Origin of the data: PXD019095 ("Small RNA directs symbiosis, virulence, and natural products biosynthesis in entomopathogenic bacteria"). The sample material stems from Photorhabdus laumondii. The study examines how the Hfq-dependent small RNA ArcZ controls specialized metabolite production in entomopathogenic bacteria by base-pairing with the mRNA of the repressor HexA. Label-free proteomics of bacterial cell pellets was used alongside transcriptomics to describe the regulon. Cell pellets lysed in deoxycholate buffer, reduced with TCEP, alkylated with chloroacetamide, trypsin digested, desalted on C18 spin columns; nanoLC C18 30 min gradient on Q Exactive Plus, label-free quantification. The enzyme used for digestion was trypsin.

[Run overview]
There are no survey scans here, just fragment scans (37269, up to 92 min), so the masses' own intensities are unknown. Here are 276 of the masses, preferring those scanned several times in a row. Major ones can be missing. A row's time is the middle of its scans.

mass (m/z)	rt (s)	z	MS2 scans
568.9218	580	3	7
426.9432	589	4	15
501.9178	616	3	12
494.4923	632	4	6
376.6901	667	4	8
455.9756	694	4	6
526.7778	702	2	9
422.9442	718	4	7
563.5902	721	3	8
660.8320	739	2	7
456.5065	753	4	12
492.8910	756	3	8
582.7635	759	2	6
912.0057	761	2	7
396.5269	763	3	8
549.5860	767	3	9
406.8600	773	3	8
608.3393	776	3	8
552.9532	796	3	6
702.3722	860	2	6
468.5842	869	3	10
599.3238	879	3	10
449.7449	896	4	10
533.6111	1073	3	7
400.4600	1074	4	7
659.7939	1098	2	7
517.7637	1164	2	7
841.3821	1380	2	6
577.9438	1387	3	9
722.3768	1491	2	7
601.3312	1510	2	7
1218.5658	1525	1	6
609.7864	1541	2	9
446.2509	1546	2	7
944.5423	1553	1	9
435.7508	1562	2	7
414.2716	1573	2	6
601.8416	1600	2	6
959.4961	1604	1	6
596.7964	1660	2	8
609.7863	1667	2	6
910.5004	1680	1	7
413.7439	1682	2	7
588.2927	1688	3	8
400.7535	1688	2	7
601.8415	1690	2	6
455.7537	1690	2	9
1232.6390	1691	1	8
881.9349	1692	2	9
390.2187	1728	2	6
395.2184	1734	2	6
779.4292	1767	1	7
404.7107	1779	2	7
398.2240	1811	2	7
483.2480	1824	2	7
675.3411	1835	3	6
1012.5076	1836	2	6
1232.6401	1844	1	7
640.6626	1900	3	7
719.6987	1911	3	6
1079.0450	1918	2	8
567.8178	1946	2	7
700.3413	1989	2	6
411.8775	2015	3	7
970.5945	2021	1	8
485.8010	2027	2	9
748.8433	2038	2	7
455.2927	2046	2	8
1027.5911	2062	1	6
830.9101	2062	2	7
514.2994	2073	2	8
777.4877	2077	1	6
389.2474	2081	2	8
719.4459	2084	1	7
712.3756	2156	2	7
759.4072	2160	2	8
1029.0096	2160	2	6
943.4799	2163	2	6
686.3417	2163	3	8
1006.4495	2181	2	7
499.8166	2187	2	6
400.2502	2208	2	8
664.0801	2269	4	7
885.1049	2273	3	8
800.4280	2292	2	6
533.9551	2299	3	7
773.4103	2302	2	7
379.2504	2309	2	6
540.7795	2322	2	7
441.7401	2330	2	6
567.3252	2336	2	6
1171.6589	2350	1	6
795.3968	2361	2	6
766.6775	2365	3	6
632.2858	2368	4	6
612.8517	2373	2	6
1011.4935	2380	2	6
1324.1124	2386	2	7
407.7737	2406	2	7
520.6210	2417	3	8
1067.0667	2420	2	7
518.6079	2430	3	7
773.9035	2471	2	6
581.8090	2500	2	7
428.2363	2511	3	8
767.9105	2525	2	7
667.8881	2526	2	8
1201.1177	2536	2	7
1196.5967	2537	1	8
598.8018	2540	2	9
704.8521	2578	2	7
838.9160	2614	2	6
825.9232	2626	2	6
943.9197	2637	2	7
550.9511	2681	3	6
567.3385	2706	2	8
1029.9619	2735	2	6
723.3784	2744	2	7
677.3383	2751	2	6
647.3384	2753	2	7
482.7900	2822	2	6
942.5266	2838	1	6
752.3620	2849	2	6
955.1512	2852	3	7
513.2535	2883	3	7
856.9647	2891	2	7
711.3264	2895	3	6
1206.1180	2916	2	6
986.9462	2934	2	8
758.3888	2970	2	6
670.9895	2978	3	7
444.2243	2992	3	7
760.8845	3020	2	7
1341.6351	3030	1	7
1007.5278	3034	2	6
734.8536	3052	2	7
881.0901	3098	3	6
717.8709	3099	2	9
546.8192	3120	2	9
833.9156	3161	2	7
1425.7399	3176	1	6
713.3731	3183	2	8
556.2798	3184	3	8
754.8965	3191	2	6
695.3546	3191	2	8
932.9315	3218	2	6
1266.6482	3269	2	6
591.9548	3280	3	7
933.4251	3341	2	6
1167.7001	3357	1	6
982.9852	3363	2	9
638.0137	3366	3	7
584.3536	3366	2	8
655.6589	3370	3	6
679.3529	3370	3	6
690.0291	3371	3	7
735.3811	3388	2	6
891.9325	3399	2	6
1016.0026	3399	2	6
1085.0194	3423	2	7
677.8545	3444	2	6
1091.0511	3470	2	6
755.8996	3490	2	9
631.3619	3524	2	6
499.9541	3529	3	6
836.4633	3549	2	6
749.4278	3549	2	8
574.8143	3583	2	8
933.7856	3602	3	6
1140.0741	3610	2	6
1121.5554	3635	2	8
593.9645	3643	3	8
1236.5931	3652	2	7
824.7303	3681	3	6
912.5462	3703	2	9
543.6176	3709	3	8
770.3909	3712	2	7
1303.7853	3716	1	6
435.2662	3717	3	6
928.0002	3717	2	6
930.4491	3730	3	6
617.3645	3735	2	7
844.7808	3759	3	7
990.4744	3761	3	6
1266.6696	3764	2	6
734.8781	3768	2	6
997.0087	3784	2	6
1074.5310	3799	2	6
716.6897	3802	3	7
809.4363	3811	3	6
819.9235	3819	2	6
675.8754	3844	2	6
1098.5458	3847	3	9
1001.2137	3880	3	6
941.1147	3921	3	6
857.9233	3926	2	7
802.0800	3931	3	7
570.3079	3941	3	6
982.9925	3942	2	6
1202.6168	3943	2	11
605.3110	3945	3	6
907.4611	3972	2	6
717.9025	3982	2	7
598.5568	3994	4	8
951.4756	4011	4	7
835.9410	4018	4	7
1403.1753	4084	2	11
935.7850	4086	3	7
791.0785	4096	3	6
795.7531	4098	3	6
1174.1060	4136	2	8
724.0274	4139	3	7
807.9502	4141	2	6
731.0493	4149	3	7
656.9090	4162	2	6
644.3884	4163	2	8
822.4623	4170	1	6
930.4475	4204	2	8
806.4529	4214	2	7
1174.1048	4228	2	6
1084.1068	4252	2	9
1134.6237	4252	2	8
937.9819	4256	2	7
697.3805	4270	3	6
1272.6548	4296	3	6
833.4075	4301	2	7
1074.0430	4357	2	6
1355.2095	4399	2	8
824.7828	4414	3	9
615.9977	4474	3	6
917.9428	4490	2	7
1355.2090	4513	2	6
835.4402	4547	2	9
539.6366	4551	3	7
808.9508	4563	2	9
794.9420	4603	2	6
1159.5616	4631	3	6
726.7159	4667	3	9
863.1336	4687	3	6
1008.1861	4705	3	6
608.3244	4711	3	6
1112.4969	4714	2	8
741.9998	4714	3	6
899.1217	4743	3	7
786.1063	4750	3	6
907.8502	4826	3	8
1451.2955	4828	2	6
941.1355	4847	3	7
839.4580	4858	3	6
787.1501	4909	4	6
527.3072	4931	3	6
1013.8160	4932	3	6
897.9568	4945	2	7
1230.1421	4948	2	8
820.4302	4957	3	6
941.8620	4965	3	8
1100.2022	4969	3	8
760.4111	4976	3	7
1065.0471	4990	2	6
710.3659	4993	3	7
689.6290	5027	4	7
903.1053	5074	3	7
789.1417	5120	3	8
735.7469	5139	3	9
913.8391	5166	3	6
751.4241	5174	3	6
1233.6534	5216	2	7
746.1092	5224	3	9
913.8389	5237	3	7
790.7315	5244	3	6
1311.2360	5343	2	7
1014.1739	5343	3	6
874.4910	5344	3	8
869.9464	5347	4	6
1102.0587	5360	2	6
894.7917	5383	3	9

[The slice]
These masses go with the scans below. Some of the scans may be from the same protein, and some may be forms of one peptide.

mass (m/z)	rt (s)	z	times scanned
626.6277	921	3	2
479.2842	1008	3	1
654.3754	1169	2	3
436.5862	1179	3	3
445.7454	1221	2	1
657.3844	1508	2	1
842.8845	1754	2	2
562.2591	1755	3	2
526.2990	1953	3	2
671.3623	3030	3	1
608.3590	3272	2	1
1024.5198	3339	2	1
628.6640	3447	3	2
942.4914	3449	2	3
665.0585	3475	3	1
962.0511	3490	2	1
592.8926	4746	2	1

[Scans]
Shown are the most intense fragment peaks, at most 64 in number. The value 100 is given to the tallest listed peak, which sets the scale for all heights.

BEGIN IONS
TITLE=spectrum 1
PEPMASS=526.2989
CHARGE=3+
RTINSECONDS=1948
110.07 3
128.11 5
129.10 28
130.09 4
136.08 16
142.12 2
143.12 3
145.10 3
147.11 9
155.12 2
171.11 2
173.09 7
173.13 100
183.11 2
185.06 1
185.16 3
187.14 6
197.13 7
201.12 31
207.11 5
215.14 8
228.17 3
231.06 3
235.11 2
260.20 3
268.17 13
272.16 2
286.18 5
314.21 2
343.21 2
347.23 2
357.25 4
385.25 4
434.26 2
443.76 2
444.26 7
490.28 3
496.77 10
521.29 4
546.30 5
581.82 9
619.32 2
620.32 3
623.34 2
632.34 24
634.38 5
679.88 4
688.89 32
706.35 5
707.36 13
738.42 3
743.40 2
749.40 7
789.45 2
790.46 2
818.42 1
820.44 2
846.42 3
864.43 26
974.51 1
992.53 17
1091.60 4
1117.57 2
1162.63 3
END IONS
Ranking: no reliable match

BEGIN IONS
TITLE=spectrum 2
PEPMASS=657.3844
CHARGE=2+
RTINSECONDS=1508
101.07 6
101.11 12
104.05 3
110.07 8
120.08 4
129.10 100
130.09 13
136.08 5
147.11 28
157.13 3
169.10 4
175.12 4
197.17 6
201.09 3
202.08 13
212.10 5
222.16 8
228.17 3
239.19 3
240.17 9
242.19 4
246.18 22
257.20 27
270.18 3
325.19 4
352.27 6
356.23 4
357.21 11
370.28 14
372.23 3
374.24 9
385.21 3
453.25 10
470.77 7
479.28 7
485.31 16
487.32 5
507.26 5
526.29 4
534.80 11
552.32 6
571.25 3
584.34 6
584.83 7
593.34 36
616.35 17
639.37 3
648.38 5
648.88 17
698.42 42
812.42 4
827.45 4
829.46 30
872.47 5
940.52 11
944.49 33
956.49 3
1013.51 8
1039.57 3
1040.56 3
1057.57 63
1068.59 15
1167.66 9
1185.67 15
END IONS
Ranking:
  KKLDMPNLQVK [99%]
Interpreted peaks:
101.07	imm Q
101.11	a1
104.05	imm M
129.10	y1-H2O
130.09	y1-NH3
147.11	y1
212.10	internal PN
228.17	y2-H2O
239.19	b2-H2O
240.17	b2-NH3
242.19	internal KL
246.18	y2
257.20	b2
325.19	internal PNL
352.27	b3-H2O
356.23	y3-H2O
357.21	internal KLD
370.28	b3
374.24	y3
453.25	internal PNLQ
470.77	b8++
485.31	b4
487.32	y4
526.29	b9-NH3++
534.80	b9++
552.32	internal PNLQV
584.83	y10-NH3++
593.34	y10++
616.35	b5
648.38	p-H2O++
648.88	p-NH3++
698.42	y6
827.45	b7
829.46	y7
940.52	b8
944.49	y8
1057.57	y9
1068.59	b9
1167.66	b10
1185.67	y10

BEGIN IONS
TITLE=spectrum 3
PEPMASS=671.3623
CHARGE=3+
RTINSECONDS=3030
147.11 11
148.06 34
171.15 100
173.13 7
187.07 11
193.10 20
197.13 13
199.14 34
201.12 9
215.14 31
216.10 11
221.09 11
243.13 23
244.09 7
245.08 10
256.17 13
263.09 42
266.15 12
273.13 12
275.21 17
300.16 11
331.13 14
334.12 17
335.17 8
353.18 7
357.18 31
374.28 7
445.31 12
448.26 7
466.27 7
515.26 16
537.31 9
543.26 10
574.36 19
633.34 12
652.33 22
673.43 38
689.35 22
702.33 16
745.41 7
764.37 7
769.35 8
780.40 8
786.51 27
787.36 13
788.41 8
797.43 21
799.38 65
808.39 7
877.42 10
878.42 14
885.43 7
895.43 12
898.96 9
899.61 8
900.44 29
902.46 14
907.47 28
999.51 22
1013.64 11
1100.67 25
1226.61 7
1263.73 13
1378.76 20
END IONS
Ranking:
  VVGYSQDYSNLIVEAVKK [99%]
Interpreted peaks:
147.11	y1
171.15	a2
199.14	b2
256.17	b3
275.21	y2
300.16	internal VEA
331.13	internal SQD
374.28	y3
445.31	y4
574.36	y5
673.43	y6
745.41	y13-NH3++
786.51	y7
797.43	y14++
898.96	y16-NH3++
907.47	y16++
1013.64	y9
1100.67	y10
1263.73	y11
1378.76	y12
Apparently also in the isolation window: DRVEDATLVLNVGDAVEAK (3+, m/z 672.02): y7 689.35, b7 787.36, y8 788.41, b8 900.44, y9 902.46, b9 999.51

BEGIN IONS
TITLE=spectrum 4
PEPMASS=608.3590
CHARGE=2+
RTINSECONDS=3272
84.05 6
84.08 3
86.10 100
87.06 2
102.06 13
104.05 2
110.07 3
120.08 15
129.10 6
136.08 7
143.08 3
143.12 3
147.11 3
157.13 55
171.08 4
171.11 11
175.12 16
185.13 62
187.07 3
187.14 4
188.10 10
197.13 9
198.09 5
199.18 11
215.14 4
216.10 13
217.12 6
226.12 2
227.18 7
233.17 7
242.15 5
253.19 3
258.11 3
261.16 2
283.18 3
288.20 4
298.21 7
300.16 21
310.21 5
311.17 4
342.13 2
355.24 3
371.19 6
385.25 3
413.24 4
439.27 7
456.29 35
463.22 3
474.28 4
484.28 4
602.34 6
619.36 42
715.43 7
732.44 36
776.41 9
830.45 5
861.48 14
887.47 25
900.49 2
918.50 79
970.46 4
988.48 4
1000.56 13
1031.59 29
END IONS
Ranking:
  ALLGEIYPAIR [99%]
Interpreted peaks:
84.05	imm E-H2O
86.10	imm L/I
102.06	imm E
136.08	imm Y
143.12	internal LG-CO
157.13	a2
171.11	internal LG
175.12	y1
185.13	b2
187.07	internal GE
199.18	internal LL-CO
227.18	internal LL
288.20	y2
298.21	b3
300.16	internal LGE
355.24	b4
413.24	internal LLGE
439.27	y4-NH3
456.29	y4
463.22	internal GEIY
484.28	b5
619.36	y5
732.44	y6
861.48	y7
900.49	y8-H2O
918.50	y8
1031.59	y9

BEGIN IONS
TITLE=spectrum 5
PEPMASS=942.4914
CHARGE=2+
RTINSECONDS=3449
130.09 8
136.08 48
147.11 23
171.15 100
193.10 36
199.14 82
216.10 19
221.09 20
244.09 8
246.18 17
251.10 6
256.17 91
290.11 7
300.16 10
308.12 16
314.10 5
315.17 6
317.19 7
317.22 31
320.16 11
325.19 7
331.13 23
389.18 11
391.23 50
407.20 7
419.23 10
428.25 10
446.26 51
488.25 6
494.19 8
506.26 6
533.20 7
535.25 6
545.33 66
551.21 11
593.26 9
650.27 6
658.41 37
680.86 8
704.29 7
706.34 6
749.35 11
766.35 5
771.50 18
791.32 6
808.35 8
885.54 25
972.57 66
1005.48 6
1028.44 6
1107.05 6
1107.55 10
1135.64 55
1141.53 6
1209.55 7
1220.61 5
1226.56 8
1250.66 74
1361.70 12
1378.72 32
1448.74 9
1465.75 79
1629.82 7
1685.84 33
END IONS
Against scan 3, this peptide measures about 128.10 Da lighter. Shared peaks include that scan's b2, b3 and y1. Moved by the same mass: that scan's y3 to 246.18 (y2 here), y4 to 317.22 (y3 here), y5 to 446.26 (y4 here), y6 to 545.33 (y5 here), y7 to 658.41 (y6 here).
Ranking:
  VVGYSQDYSNLIVEAVK [99%]
Interpreted peaks:
130.09	y1-NH3
136.08	imm Y
147.11	y1
171.15	a2
193.10	internal GY-CO
199.14	b2
216.10	internal SQ
221.09	internal GY
244.09	internal QD
246.18	y2
251.10	internal YS
256.17	b3
290.11	internal GYS-H2O
300.16	internal VEA
308.12	internal GYS
315.17	internal SNL
317.22	y3
320.16	internal VGY
331.13	internal SQD
391.23	a4
407.20	internal VGYS
419.23	b4
428.25	y4-H2O
446.26	y4
488.25	b5-H2O
494.19	internal YSQD
506.26	b5
545.33	y5
658.41	y6
680.86	y12-H2O++
749.35	b7
771.50	y7
885.54	y8
972.57	y9
1135.64	y10
1209.55	b11-NH3
1250.66	y11
1361.70	y12-NH3
1378.72	y12
1465.75	y13
1685.84	y15

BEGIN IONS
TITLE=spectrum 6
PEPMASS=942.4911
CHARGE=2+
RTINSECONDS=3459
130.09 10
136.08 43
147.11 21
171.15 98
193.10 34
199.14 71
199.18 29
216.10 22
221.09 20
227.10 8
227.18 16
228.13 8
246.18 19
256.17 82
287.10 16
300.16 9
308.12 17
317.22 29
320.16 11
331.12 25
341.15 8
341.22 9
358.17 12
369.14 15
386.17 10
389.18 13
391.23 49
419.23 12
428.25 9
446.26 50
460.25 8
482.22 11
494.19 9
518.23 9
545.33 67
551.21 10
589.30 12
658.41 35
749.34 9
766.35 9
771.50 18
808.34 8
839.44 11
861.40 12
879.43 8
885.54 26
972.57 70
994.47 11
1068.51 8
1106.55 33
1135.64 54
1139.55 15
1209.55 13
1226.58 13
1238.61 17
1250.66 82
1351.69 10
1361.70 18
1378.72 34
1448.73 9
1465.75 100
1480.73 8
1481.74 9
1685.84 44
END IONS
The same precursor as scan 5 and at about the same time. Shared peaks include scan 5's y7, y8, y9, y10, y11, y12, y13 and y15.
Ranking:
  VVGYSQDYSNLIVEAVK [99%]
Interpreted peaks:
130.09	y1-NH3
136.08	imm Y
147.11	y1
171.15	a2
193.10	internal GY-CO
199.14	b2
199.18	internal LI-CO
216.10	internal SQ
221.09	internal GY
227.18	internal LI
228.13	internal NL
246.18	y2
256.17	b3
300.16	internal VEA
308.12	internal GYS
317.22	y3
320.16	internal VGY
331.12	internal SQD
341.22	internal NLI
391.23	a4
419.23	b4
428.25	y4-H2O
446.26	y4
494.19	internal YSQD
545.33	y5
658.41	y6
749.34	b7
771.50	y7
885.54	y8
972.57	y9
1135.64	y10
1209.55	b11-NH3
1226.58	b11
1250.66	y11
1361.70	y12-NH3
1378.72	y12
1448.73	y13-NH3
1465.75	y13
1685.84	y15

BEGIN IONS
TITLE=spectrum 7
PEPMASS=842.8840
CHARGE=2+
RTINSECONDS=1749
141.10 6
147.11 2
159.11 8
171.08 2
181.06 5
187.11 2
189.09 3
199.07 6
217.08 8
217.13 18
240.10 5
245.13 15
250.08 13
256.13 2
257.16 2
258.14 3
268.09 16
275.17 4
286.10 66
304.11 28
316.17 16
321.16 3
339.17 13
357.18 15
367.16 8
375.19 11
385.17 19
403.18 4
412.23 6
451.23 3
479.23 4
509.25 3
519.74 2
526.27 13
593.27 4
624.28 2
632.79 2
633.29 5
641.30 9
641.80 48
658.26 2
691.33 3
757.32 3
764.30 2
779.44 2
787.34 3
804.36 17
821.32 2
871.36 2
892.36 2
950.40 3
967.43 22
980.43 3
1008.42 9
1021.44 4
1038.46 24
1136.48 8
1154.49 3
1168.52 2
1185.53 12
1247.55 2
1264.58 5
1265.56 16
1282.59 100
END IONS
Ranking:
  ESSVPFAYYDNHQK [99%]
Interpreted peaks:
147.11	y1
159.11	internal SV-CO
187.11	internal SV
189.09	a2
199.07	b2-H2O
217.08	b2
217.13	internal PF-CO
245.13	internal PF
257.16	y2-H2O
258.14	y2-NH3
275.17	y2
286.10	b3-H2O
304.11	b3
316.17	internal PFA
375.19	a4
385.17	b4-H2O
403.18	b4
412.23	y3
479.23	internal PFAY
509.25	y4-NH3
519.74	y8++
526.27	y4
593.27	y9++
624.28	y5-NH3
632.79	y10-H2O++
633.29	y10-NH3++
641.30	y5
641.80	y10++
691.33	y11++
757.32	internal PFAYYD
787.34	y6-NH3
804.36	y6
950.40	y7-NH3
967.43	y7
1021.44	y8-NH3
1038.46	y8
1168.52	y9-NH3
1185.53	y9
1264.58	y10-H2O
1265.56	y10-NH3
1282.59	y10

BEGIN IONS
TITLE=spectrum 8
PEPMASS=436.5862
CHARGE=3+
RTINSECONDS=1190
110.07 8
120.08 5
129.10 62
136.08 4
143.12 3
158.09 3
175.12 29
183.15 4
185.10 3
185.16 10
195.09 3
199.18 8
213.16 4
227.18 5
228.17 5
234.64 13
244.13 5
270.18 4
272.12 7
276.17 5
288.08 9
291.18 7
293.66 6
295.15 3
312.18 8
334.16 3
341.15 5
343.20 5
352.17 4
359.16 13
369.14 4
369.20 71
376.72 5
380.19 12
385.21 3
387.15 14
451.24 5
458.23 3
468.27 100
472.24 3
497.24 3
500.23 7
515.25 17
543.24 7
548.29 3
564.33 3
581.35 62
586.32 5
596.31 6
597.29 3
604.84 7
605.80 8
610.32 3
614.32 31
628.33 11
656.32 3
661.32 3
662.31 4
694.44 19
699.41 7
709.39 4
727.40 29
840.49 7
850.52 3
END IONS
Ranking:
  VKDDGVIIVGHR [99%]
Interpreted peaks:
110.07	imm H
158.09	y1-NH3
175.12	y1
185.10	y3++
185.16	internal VI-CO
195.09	internal GH
199.18	internal II-CO
213.16	internal VI
227.18	internal II
228.17	b2
234.64	y4++
244.13	internal KD
270.18	internal GVI
272.12	internal DGV
288.08	internal DDG
291.18	y5++
295.15	y2-NH3
312.18	y2
343.20	b3
352.17	y3-NH3
359.16	internal KDD
369.20	y3
385.21	internal DGVI
387.15	internal DDGV
451.24	y4-NH3
458.23	b4
468.27	y4
497.24	b5-H2O
515.25	b5
564.33	y5-NH3
581.35	y5
586.32	a6
596.31	b6-H2O
597.29	b6-NH3
604.84	y11++
614.32	b6
694.44	y6
699.41	a7
709.39	b7-H2O
727.40	b7
840.49	b8
850.52	y8

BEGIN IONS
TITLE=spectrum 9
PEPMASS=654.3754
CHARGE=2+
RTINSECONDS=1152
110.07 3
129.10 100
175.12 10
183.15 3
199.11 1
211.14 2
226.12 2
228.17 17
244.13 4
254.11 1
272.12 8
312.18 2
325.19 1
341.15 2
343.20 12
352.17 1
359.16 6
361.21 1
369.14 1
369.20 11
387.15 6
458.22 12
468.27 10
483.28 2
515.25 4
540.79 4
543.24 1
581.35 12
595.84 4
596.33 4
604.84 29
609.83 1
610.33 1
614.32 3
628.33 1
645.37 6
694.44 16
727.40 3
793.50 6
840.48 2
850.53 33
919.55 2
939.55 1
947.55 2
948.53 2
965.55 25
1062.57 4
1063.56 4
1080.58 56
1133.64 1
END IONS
The same neutral mass as scan 8, in a different charge state. Recurring here: scan 8's y1, y2, y3, y4, y5, y6, y8 and y11++.
Ranking:
  VKDDGVIIVGHR [99%]
Interpreted peaks:
110.07	imm H
175.12	y1
211.14	b2-NH3
228.17	b2
244.13	internal KD
272.12	internal DGV
312.18	y2
325.19	b3-H2O
343.20	b3
352.17	y3-NH3
359.16	internal KDD
369.20	y3
387.15	internal DDGV
458.22	b4
468.27	y4
483.28	y9++
515.25	b5
540.79	y10++
581.35	y5
595.84	y11-H2O++
596.33	y11-NH3++
604.84	y11++
614.32	b6
645.37	p-H2O++
694.44	y6
727.40	b7
793.50	y7
840.48	b8
850.53	y8
939.55	b9
947.55	y9-H2O
948.53	y9-NH3
965.55	y9
1062.57	y10-H2O
1063.56	y10-NH3
1080.58	y10
1133.64	b11

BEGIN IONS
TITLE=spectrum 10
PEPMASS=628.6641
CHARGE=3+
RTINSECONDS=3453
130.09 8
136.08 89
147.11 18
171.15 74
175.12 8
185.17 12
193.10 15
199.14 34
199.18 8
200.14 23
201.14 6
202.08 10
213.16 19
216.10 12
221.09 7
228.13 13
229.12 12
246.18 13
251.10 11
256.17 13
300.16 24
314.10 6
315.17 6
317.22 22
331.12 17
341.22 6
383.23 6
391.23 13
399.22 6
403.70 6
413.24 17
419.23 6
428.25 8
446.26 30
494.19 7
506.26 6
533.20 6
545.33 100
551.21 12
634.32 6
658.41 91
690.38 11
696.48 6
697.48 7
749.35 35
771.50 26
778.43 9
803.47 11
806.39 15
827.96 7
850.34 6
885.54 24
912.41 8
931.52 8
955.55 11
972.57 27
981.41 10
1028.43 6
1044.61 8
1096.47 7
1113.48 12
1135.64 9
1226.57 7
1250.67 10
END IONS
Same neutral mass as scan 5, at another charge and at about the same time. Shared peaks include that scan's y4, y5, y6, y7, y8, y9, y10 and y11.
Ranking:
  VVGYSQDYSNLIVEAVK [99%]
Interpreted peaks:
130.09	y1-NH3
136.08	imm Y
147.11	y1
171.15	a2
185.17	internal IV-CO
193.10	internal GY-CO
199.14	b2
200.14	internal NL-CO
201.14	internal NL-CO iso1
202.08	internal SN
213.16	internal IV
216.10	internal SQ
221.09	internal GY
228.13	internal NL
229.12	internal VE
246.18	y2
251.10	internal YS
256.17	b3
300.16	internal VEA
315.17	internal SNL
317.22	y3
331.12	internal SQD
341.22	internal NLI
391.23	a4
399.22	internal VEAV
413.24	internal IVEA
419.23	b4
428.25	y4-H2O
446.26	y4
494.19	internal YSQD
506.26	b5
545.33	y5
634.32	b6
658.41	y6
749.35	b7
771.50	y7
885.54	y8
912.41	b8
955.55	y9-NH3
972.57	y9
1113.48	b10
1135.64	y10
1226.57	b11
1250.67	y11

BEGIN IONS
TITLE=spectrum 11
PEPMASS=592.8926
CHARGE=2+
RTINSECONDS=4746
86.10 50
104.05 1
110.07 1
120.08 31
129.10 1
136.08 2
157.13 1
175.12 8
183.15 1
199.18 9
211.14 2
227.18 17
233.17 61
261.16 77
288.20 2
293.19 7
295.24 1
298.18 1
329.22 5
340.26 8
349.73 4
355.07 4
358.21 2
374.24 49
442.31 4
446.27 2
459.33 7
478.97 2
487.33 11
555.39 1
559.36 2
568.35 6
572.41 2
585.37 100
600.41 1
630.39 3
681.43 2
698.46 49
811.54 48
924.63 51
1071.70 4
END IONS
Ranking:
  LFLLLPLSIR [99%]
Interpreted peaks:
86.10	imm L/I
120.08	imm F
175.12	y1
183.15	internal LP-CO
199.18	internal LL-CO
211.14	internal LP
227.18	internal LL
233.17	a2
261.16	b2
288.20	y2
293.19	y5++
298.18	internal PLS
340.26	internal LLL
349.73	y6++
358.21	y3-NH3
374.24	b3
459.33	a4
487.33	b4
568.35	y5-NH3
572.41	a5
585.37	y5
600.41	b5
681.43	y6-NH3
698.46	y6
811.54	y7
924.63	y8
1071.70	y9

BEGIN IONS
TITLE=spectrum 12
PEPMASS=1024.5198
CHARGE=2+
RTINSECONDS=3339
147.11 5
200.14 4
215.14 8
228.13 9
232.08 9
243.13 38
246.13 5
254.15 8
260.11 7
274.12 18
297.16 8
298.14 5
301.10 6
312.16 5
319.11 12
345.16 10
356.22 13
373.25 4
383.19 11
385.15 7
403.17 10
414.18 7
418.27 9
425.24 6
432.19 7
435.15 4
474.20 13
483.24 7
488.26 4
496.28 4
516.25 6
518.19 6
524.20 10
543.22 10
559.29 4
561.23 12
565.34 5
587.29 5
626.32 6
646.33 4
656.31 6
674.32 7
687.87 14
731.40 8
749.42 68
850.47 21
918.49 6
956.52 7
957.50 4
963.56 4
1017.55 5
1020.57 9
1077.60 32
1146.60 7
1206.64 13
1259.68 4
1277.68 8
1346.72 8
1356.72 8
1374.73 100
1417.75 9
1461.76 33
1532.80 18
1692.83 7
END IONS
Ranking:
  IELC(+57.02)ASPAEGGLTPSFGTLK [99%]
Interpreted peaks:
147.11	y1
215.14	a2
228.13	internal GGL
232.08	internal C(+57.02)A
243.13	b2
246.13	internal LC(+57.02)-CO
274.12	internal LC(+57.02)
298.14	internal PAE
301.10	internal C(+57.02)AS-H2O
319.11	internal C(+57.02)AS
345.16	internal LC(+57.02)A
356.22	b3
385.15	internal ELC(+57.02)-H2O
403.17	internal ELC(+57.02)
418.27	y4
432.19	internal LC(+57.02)AS
474.20	internal ELC(+57.02)A
488.26	a4
516.25	b4
559.29	a5
565.34	y5
587.29	b5
646.33	a6
656.31	b6-H2O
674.32	b6
687.87	y14++
749.42	y7
850.47	y8
963.56	y9
1020.57	y10
1077.60	y11
1206.64	y12
1277.68	y13
1356.72	y14-H2O
1374.73	y14
1461.76	y15
1532.80	y16
1692.83	y17

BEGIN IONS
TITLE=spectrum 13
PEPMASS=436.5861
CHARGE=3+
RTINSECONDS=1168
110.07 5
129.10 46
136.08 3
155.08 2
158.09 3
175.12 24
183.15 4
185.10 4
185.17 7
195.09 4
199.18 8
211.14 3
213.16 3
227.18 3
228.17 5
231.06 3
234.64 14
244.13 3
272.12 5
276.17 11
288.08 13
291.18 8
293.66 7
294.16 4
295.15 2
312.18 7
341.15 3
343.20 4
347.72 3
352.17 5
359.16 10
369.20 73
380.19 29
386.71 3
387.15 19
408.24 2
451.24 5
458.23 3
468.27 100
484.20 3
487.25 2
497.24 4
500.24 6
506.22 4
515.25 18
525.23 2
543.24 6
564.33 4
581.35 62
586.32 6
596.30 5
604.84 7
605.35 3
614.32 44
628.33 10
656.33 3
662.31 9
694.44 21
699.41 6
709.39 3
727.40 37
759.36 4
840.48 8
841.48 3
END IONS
Same neutral mass as scan 9, at another charge and at about the same time. The peaks in common include scan 9's b8, y1, y2, y3, y4, y5, y6 and y11++.
Ranking:
  VKDDGVIIVGHR [99%]
Interpreted peaks:
110.07	imm H
158.09	y1-NH3
175.12	y1
185.10	y3++
185.17	internal VI-CO
195.09	internal GH
199.18	internal II-CO
211.14	b2-NH3
213.16	internal VI
227.18	internal II
228.17	b2
231.06	internal DD
234.64	y4++
244.13	internal KD
272.12	internal DGV
288.08	internal DDG
291.18	y5++
294.16	internal VGH
295.15	y2-NH3
312.18	y2
343.20	b3
347.72	y6++
352.17	y3-NH3
359.16	internal KDD
369.20	y3
387.15	internal DDGV
451.24	y4-NH3
458.23	b4
468.27	y4
487.25	a5
497.24	b5-H2O
515.25	b5
564.33	y5-NH3
581.35	y5
586.32	a6
596.30	b6-H2O
604.84	y11++
605.35	y11++ iso1
614.32	b6
694.44	y6
699.41	a7
709.39	b7-H2O
727.40	b7
840.48	b8
841.48	b8 iso1

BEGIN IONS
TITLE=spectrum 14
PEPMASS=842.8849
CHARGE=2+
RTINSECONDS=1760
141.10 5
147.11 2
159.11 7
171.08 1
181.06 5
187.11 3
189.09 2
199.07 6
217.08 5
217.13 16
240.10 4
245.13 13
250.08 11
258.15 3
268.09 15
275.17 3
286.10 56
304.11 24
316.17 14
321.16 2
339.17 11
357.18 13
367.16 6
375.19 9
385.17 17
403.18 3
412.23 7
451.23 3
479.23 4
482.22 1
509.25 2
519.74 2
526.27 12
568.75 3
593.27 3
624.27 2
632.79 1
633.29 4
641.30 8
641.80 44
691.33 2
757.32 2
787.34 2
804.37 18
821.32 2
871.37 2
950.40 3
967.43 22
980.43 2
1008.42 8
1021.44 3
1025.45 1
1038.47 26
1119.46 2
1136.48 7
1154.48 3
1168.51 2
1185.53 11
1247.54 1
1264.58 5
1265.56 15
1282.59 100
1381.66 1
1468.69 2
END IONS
Same precursor as scan 7 and at about the same time. Recurring here: that scan's y7, y8, y8++, y9, y9++, y10, y10++ and y11++.
Ranking:
  ESSVPFAYYDNHQK [99%]
Interpreted peaks:
147.11	y1
159.11	internal SV-CO
187.11	internal SV
189.09	a2
199.07	b2-H2O
217.08	b2
217.13	internal PF-CO
245.13	internal PF
258.15	y2-NH3
275.17	y2
286.10	b3-H2O
304.11	b3
316.17	internal PFA
375.19	a4
385.17	b4-H2O
403.18	b4
412.23	y3
479.23	internal PFAY
482.22	b5-H2O
509.25	y4-NH3
519.74	y8++
526.27	y4
593.27	y9++
624.27	y5-NH3
632.79	y10-H2O++
633.29	y10-NH3++
641.30	y5
641.80	y10++
691.33	y11++
757.32	internal PFAYYD
787.34	y6-NH3
804.37	y6
950.40	y7-NH3
967.43	y7
1021.44	y8-NH3
1038.47	y8
1168.51	y9-NH3
1185.53	y9
1264.58	y10-H2O
1265.56	y10-NH3
1282.59	y10
1381.66	y11
1468.69	y12

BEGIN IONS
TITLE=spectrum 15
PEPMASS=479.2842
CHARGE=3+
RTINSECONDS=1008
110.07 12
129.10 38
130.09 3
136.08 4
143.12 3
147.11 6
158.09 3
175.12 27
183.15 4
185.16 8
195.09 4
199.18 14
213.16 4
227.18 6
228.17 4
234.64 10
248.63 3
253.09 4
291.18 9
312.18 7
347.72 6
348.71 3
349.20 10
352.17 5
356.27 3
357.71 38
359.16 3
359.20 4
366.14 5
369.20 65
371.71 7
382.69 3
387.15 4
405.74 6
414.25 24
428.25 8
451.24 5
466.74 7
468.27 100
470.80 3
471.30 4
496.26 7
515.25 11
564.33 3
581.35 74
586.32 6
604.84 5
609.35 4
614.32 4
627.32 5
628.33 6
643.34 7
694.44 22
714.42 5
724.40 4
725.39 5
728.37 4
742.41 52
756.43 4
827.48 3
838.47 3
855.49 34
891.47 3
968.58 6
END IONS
Relative to scan 8, the neutral mass is about 128.09 Da heavier. Recurring here: that scan's y2, y3, y4, y4++, y5, y5++, y6 and y11++. Moved by the same mass: that scan's b2 to 356.27 (b3 here), b4 to 586.32 (b5 here), b5 to 643.34 (b6 here), b6 to 742.41 (b7 here), b7 to 855.49 (b8 here).
Ranking:
  KVKDDGVIIVGHR [99%]
Interpreted peaks:
110.07	imm H
158.09	y1-NH3
175.12	y1
185.16	internal VI-CO
195.09	internal GH
199.18	internal II-CO
213.16	internal VI
227.18	internal II
228.17	b2
234.64	y4++
291.18	y5++
312.18	y2
347.72	y6++
352.17	y3-NH3
356.27	b3
359.16	internal KDD
369.20	y3
371.71	b7++
387.15	internal DDGV
428.25	b8++
451.24	y4-NH3
468.27	y4
564.33	y5-NH3
581.35	y5
586.32	b5
604.84	y11++
643.34	b6
694.44	y6
714.42	a7
724.40	b7-H2O
725.39	b7-NH3
742.41	b7
838.47	b8-NH3
855.49	b8
968.58	b9

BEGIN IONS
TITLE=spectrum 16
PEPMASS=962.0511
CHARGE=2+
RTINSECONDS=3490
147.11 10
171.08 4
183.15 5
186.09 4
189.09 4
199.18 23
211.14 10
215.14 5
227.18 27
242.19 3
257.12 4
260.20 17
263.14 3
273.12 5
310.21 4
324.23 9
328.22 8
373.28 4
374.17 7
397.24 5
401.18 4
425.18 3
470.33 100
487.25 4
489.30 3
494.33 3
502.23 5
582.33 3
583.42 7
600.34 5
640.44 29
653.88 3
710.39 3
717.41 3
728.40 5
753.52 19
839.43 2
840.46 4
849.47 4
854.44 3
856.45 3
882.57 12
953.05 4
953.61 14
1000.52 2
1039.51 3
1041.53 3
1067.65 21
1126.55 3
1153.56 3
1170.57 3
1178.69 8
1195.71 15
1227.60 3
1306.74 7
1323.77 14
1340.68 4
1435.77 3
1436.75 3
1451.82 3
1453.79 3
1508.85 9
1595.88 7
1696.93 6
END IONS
Ranking:
  ILTSGQQQNAELGLPLLK [99%]
Interpreted peaks:
147.11	y1
171.08	internal TS-H2O
183.15	internal LP-CO
186.09	internal GQ
189.09	internal TS
199.18	a2
211.14	internal LP
215.14	internal LT
227.18	b2
242.19	y2-H2O
257.12	internal QQ
260.20	y2
273.12	internal SGQ
310.21	b3-H2O
324.23	internal LPL
328.22	b3
373.28	y3
374.17	internal TSGQ
397.24	b4-H2O
401.18	internal SGQQ
470.33	y4
582.33	b6-H2O
583.42	y5
600.34	b6
640.44	y6
710.39	b7-H2O
717.41	y13-H2O++
728.40	b7
753.52	y7
839.43	b8-NH3
840.46	y16-NH3++
856.45	b8
882.57	y8
953.05	p-H2O++
953.61	y9
1041.53	b10
1067.65	y10
1153.56	b11-NH3
1170.57	b11
1178.69	y11-NH3
1195.71	y11
1306.74	y12-NH3
1323.77	y12
1340.68	b13
1451.82	y13
1508.85	y14
1595.88	y15
1696.93	y16

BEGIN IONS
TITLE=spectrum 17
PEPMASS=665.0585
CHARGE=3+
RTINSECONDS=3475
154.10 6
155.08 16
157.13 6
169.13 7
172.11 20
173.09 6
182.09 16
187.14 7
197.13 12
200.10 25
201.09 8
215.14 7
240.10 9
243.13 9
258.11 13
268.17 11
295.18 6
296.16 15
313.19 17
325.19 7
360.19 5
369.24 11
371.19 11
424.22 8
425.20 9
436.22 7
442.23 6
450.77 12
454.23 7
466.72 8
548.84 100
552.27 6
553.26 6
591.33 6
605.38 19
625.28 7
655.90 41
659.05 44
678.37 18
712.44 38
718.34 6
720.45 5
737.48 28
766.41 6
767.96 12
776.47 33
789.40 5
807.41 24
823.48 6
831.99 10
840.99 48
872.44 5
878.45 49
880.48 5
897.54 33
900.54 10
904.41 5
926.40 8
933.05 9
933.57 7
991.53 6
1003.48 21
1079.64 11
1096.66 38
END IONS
Ranking:
  QAIEQLTIPVYPIVRPR [99%]
Interpreted peaks:
169.13	internal PV-CO
172.11	a2
182.09	b2-H2O
187.14	internal LT-CO
197.13	internal PV
200.10	b2
215.14	internal LT
240.10	internal EQ-H2O
243.13	internal IE
258.11	internal EQ
295.18	b3-H2O
296.16	b3-NH3
313.19	b3
360.19	internal PVY
369.24	y6++
371.19	internal IEQ
424.22	b4-H2O
425.20	b4-NH3
442.23	b4
450.77	y7++
548.84	y9++
552.27	b5-H2O
553.26	b5-NH3
605.38	y10++
655.90	y11++
659.05	p-H2O+++
712.44	y12++
720.45	y6-NH3
737.48	y6
766.41	b7-H2O
767.96	y13-NH3++
776.47	y13++
831.99	y14-H2O++
840.99	y14++
880.48	b8-NH3
900.54	y7
933.05	y16++
1079.64	y9-NH3
1096.66	y9

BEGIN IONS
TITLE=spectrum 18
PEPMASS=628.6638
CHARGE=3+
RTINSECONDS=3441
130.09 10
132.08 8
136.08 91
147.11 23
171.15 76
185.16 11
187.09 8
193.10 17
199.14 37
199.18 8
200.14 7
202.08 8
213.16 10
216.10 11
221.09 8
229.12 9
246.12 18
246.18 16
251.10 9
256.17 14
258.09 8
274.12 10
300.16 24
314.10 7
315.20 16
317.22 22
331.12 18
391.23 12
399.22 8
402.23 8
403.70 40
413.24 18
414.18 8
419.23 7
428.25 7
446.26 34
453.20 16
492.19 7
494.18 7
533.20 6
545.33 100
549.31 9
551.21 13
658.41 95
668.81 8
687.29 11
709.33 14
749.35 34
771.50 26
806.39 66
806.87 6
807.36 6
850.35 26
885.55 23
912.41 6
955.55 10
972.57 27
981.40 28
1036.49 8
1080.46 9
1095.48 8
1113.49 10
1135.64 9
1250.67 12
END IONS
Same precursor as scan 10 and at about the same time. The peaks in common include that scan's y4, y5, y6, y7, y8, y9, y10 and y11.
Ranking:
  VVGYSQDYSNLIVEAVK [99%]
Interpreted peaks:
130.09	y1-NH3
136.08	imm Y
147.11	y1
171.15	a2
185.16	internal IV-CO
193.10	internal GY-CO
199.14	b2
202.08	internal SN
213.16	internal IV
216.10	internal SQ
221.09	internal GY
229.12	internal VE
246.18	y2
251.10	internal YS
256.17	b3
300.16	internal VEA
317.22	y3
331.12	internal SQD
391.23	a4
399.22	internal VEAV
413.24	internal IVEA
419.23	b4
428.25	y4-H2O
446.26	y4
494.18	internal YSQD
545.33	y5
658.41	y6
749.35	b7
771.50	y7
885.55	y8
912.41	b8
955.55	y9-NH3
972.57	y9
1095.48	b10-H2O
1113.49	b10
1135.64	y10
1250.67	y11
Apparently also in the isolation window: SWFEHYMVPC(+57.02)FSPAK (3+, m/z 629.29): b2 274.12, y3 315.20, y4 402.23, y5 549.31, b5 687.29, y6 709.33, y7 806.39, b6 850.35, b7 981.40, y9 1036.49, b8 1080.46

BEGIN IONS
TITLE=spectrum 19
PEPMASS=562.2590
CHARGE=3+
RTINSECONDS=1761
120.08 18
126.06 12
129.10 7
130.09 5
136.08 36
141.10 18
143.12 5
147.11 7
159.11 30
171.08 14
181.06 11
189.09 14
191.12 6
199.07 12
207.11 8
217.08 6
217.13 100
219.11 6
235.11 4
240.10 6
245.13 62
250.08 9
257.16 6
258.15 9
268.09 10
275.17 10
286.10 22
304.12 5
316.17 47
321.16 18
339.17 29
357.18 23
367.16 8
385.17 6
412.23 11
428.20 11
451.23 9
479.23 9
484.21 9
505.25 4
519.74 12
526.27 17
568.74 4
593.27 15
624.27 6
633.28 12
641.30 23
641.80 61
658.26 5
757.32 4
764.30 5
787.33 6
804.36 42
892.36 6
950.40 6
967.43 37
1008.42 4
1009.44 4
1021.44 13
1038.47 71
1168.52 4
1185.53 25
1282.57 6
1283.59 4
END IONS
The same neutral mass as scan 14, at another charge and at about the same time. The peaks in common include scan 14's y5, y6, y7, y8, y8++, y9, y9++ and y10++.
Ranking:
  ESSVPFAYYDNHQK [99%]
Interpreted peaks:
120.08	imm F
129.10	y1-H2O
130.09	y1-NH3
136.08	imm Y
147.11	y1
189.09	a2
191.12	internal FA-CO
199.07	b2-H2O
207.11	internal AY-CO
217.08	b2
217.13	internal PF-CO
219.11	internal FA
235.11	internal AY
245.13	internal PF
257.16	y2-H2O
258.15	y2-NH3
275.17	y2
286.10	b3-H2O
304.12	b3
316.17	internal PFA
321.16	y5++
385.17	b4-H2O
412.23	y3
479.23	internal PFAY
484.21	y7++
519.74	y8++
526.27	y4
593.27	y9++
624.27	y5-NH3
633.28	y10-NH3++
641.30	y5
641.80	y10++
757.32	internal PFAYYD
787.33	y6-NH3
804.36	y6
950.40	y7-NH3
967.43	y7
1021.44	y8-NH3
1038.47	y8
1168.52	y9-NH3
1185.53	y9

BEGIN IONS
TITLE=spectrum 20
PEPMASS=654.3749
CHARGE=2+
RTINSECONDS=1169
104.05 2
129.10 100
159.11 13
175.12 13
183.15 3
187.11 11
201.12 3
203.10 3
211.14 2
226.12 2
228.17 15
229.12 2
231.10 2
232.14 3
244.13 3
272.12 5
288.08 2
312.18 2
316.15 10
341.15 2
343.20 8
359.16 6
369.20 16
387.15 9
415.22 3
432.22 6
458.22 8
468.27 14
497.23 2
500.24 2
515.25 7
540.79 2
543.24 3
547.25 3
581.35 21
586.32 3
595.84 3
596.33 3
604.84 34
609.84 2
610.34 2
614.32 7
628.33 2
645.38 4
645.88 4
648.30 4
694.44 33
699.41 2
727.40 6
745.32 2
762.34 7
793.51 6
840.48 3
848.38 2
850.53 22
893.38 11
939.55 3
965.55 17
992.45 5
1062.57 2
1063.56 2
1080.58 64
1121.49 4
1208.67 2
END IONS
Same precursor as scan 9 and at about the same time. The peaks in common include that scan's y5, y6, y7, y8, y9, y10, y10++ and y11++.
Ranking:
  VKDDGVIIVGHR [99%]
Interpreted peaks:
175.12	y1
211.14	b2-NH3
228.17	b2
244.13	internal KD
272.12	internal DGV
288.08	internal DDG
312.18	y2
343.20	b3
359.16	internal KDD
369.20	y3
387.15	internal DDGV
458.22	b4
468.27	y4
497.23	b5-H2O
515.25	b5
540.79	y10++
581.35	y5
586.32	a6
595.84	y11-H2O++
596.33	y11-NH3++
604.84	y11++
614.32	b6
694.44	y6
699.41	a7
727.40	b7
793.51	y7
840.48	b8
850.53	y8
939.55	b9
965.55	y9
1062.57	y10-H2O
1063.56	y10-NH3
1080.58	y10
1208.67	y11
Apparently also in the isolation window: SVEVMNTDAEGR (2+, m/z 654.30): b2 187.11, y2 232.14, b3 316.15, b4 415.22, y4 432.22, y5 547.25, y6 648.30, y7 762.34, y8 893.38, y9 992.45, y10 1121.49

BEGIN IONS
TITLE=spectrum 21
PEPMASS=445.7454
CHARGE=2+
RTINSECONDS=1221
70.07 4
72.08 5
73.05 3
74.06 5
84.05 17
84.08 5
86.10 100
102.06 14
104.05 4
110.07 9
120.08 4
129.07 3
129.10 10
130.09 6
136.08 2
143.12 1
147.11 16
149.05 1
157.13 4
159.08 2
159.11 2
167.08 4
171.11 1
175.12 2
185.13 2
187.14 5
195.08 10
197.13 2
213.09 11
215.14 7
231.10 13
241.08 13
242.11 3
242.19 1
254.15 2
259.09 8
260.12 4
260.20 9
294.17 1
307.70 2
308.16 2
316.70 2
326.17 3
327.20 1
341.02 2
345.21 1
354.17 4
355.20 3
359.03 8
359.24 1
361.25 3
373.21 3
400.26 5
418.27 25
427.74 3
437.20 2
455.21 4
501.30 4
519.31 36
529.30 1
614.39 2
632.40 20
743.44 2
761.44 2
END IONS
Ranking:
  EELTGTLK [99%]
Interpreted peaks:
74.06	imm T
84.05	imm E-H2O
84.08	imm K-NH3
86.10	imm L/I
102.06	a1
129.10	y1-H2O
130.09	y1-NH3
147.11	y1
159.08	internal TG
187.14	internal LT-CO
197.13	internal LT-H2O
215.14	internal LT
231.10	a2
241.08	b2-H2O
242.11	internal TGT-H2O
242.19	y2-H2O
259.09	b2
260.12	internal TGT
260.20	y2
307.70	y6-H2O++
316.70	y6++
354.17	b3-H2O
361.25	y3
373.21	internal LTGT
400.26	y4-H2O
418.27	y4
455.21	b4-H2O
501.30	y5-H2O
519.31	y5
614.39	y6-H2O
632.40	y6
761.44	y7

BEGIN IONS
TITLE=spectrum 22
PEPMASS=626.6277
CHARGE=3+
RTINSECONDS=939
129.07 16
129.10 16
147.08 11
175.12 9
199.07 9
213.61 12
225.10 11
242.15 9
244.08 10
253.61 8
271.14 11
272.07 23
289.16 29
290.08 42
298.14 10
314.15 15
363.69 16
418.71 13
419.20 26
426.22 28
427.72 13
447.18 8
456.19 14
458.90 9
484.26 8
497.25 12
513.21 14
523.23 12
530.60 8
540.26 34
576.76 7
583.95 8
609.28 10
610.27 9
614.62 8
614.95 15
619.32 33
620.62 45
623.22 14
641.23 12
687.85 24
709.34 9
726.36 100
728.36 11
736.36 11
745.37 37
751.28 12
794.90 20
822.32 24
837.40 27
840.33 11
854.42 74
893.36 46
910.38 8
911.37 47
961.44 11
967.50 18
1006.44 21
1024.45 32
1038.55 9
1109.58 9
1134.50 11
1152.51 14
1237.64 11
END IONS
Ranking: no confident match

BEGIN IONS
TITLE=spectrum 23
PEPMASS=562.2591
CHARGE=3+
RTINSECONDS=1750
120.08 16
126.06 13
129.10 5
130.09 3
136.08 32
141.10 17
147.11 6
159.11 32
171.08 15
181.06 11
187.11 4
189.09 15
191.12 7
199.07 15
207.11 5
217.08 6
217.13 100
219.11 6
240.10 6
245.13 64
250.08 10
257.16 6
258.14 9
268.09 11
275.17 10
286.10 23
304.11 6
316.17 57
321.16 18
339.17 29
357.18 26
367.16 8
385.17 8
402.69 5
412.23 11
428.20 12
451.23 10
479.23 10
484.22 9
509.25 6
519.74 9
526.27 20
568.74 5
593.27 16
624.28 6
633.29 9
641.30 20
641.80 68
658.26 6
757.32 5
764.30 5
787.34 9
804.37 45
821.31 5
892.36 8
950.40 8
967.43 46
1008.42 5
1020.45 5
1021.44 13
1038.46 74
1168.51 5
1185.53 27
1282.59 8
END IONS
Same neutral mass as scan 14, at another charge and at about the same time. The peaks in common include scan 14's y6, y7, y8, y8++, y9, y9++, y10 and y10++.
Ranking:
  ESSVPFAYYDNHQK [99%]
Interpreted peaks:
120.08	imm F
129.10	y1-H2O
130.09	y1-NH3
136.08	imm Y
147.11	y1
159.11	internal SV-CO
187.11	internal SV
189.09	a2
191.12	internal FA-CO
199.07	b2-H2O
217.08	b2
217.13	internal PF-CO
219.11	internal FA
245.13	internal PF
257.16	y2-H2O
258.14	y2-NH3
275.17	y2
286.10	b3-H2O
304.11	b3
316.17	internal PFA
321.16	y5++
385.17	b4-H2O
402.69	y6++
412.23	y3
479.23	internal PFAY
484.22	y7++
509.25	y4-NH3
519.74	y8++
526.27	y4
593.27	y9++
624.28	y5-NH3
633.29	y10-NH3++
641.30	y5
641.80	y10++
757.32	internal PFAYYD
787.34	y6-NH3
804.37	y6
950.40	y7-NH3
967.43	y7
1020.45	y8-H2O
1021.44	y8-NH3
1038.46	y8
1168.51	y9-NH3
1185.53	y9
1282.59	y10

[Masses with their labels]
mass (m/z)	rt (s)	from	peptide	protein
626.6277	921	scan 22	unlabelled	-
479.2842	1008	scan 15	KVKDDGVIIVGHR	Glutamate/aspartate ABC transporter substrate-binding protein (A0A6L9JJC4)
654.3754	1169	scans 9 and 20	VKDDGVIIVGHR	Glutamate/aspartate ABC transporter substrate-binding protein (A0A6L9JJC4)
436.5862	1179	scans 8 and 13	VKDDGVIIVGHR	Glutamate/aspartate ABC transporter substrate-binding protein (A0A6L9JJC4)
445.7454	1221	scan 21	EELTGTLK	Glutamate/aspartate ABC transporter substrate-binding protein (A0A6L9JJC4)
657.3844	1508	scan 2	KKLDMPNLQVK	Glutamate/aspartate ABC transporter substrate-binding protein (A0A6L9JJC4)
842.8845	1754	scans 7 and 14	ESSVPFAYYDNHQK	Glutamate/aspartate ABC transporter substrate-binding protein (A0A6L9JJC4)
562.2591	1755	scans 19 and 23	ESSVPFAYYDNHQK	Glutamate/aspartate ABC transporter substrate-binding protein (A0A6L9JJC4)
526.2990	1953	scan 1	unlabelled	-
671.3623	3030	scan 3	VVGYSQDYSNLIVEAVKK	Glutamate/aspartate ABC transporter substrate-binding protein (A0A6L9JJC4)
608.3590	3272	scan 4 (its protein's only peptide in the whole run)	ALLGEIYPAIR	Colicin (A0A6L9JX15) (rests on one peptide)
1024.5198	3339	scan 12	IELC(+57.02)ASPAEGGLTPSFGTLK	cutC
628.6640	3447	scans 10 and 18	VVGYSQDYSNLIVEAVK	Glutamate/aspartate ABC transporter substrate-binding protein (A0A6L9JJC4)
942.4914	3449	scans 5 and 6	VVGYSQDYSNLIVEAVK	Glutamate/aspartate ABC transporter substrate-binding protein (A0A6L9JJC4)
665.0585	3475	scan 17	QAIEQLTIPVYPIVRPR	cutC
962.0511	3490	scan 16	ILTSGQQQNAELGLPLLK	cutC
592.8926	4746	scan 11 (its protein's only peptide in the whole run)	LFLLLPLSIR	lpxH (rests on one peptide)

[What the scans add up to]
- Scans 2, 3, 5, 6, 7, 8, 9, 10, 13, 14, 15, 18, 19, 20, 21 and 23: 7 peptides of Glutamate/aspartate ABC transporter substrate-binding protein (GPY51_11870, A0A6L9JJC4). These scans cover residues 22-84 of its 297 residues.
- Scans 12, 16 and 17: 3 peptides of PF03932 family protein CutC (cutC, Q7N557). These scans cover residues 25-61 and 145-162 of its 248 residues.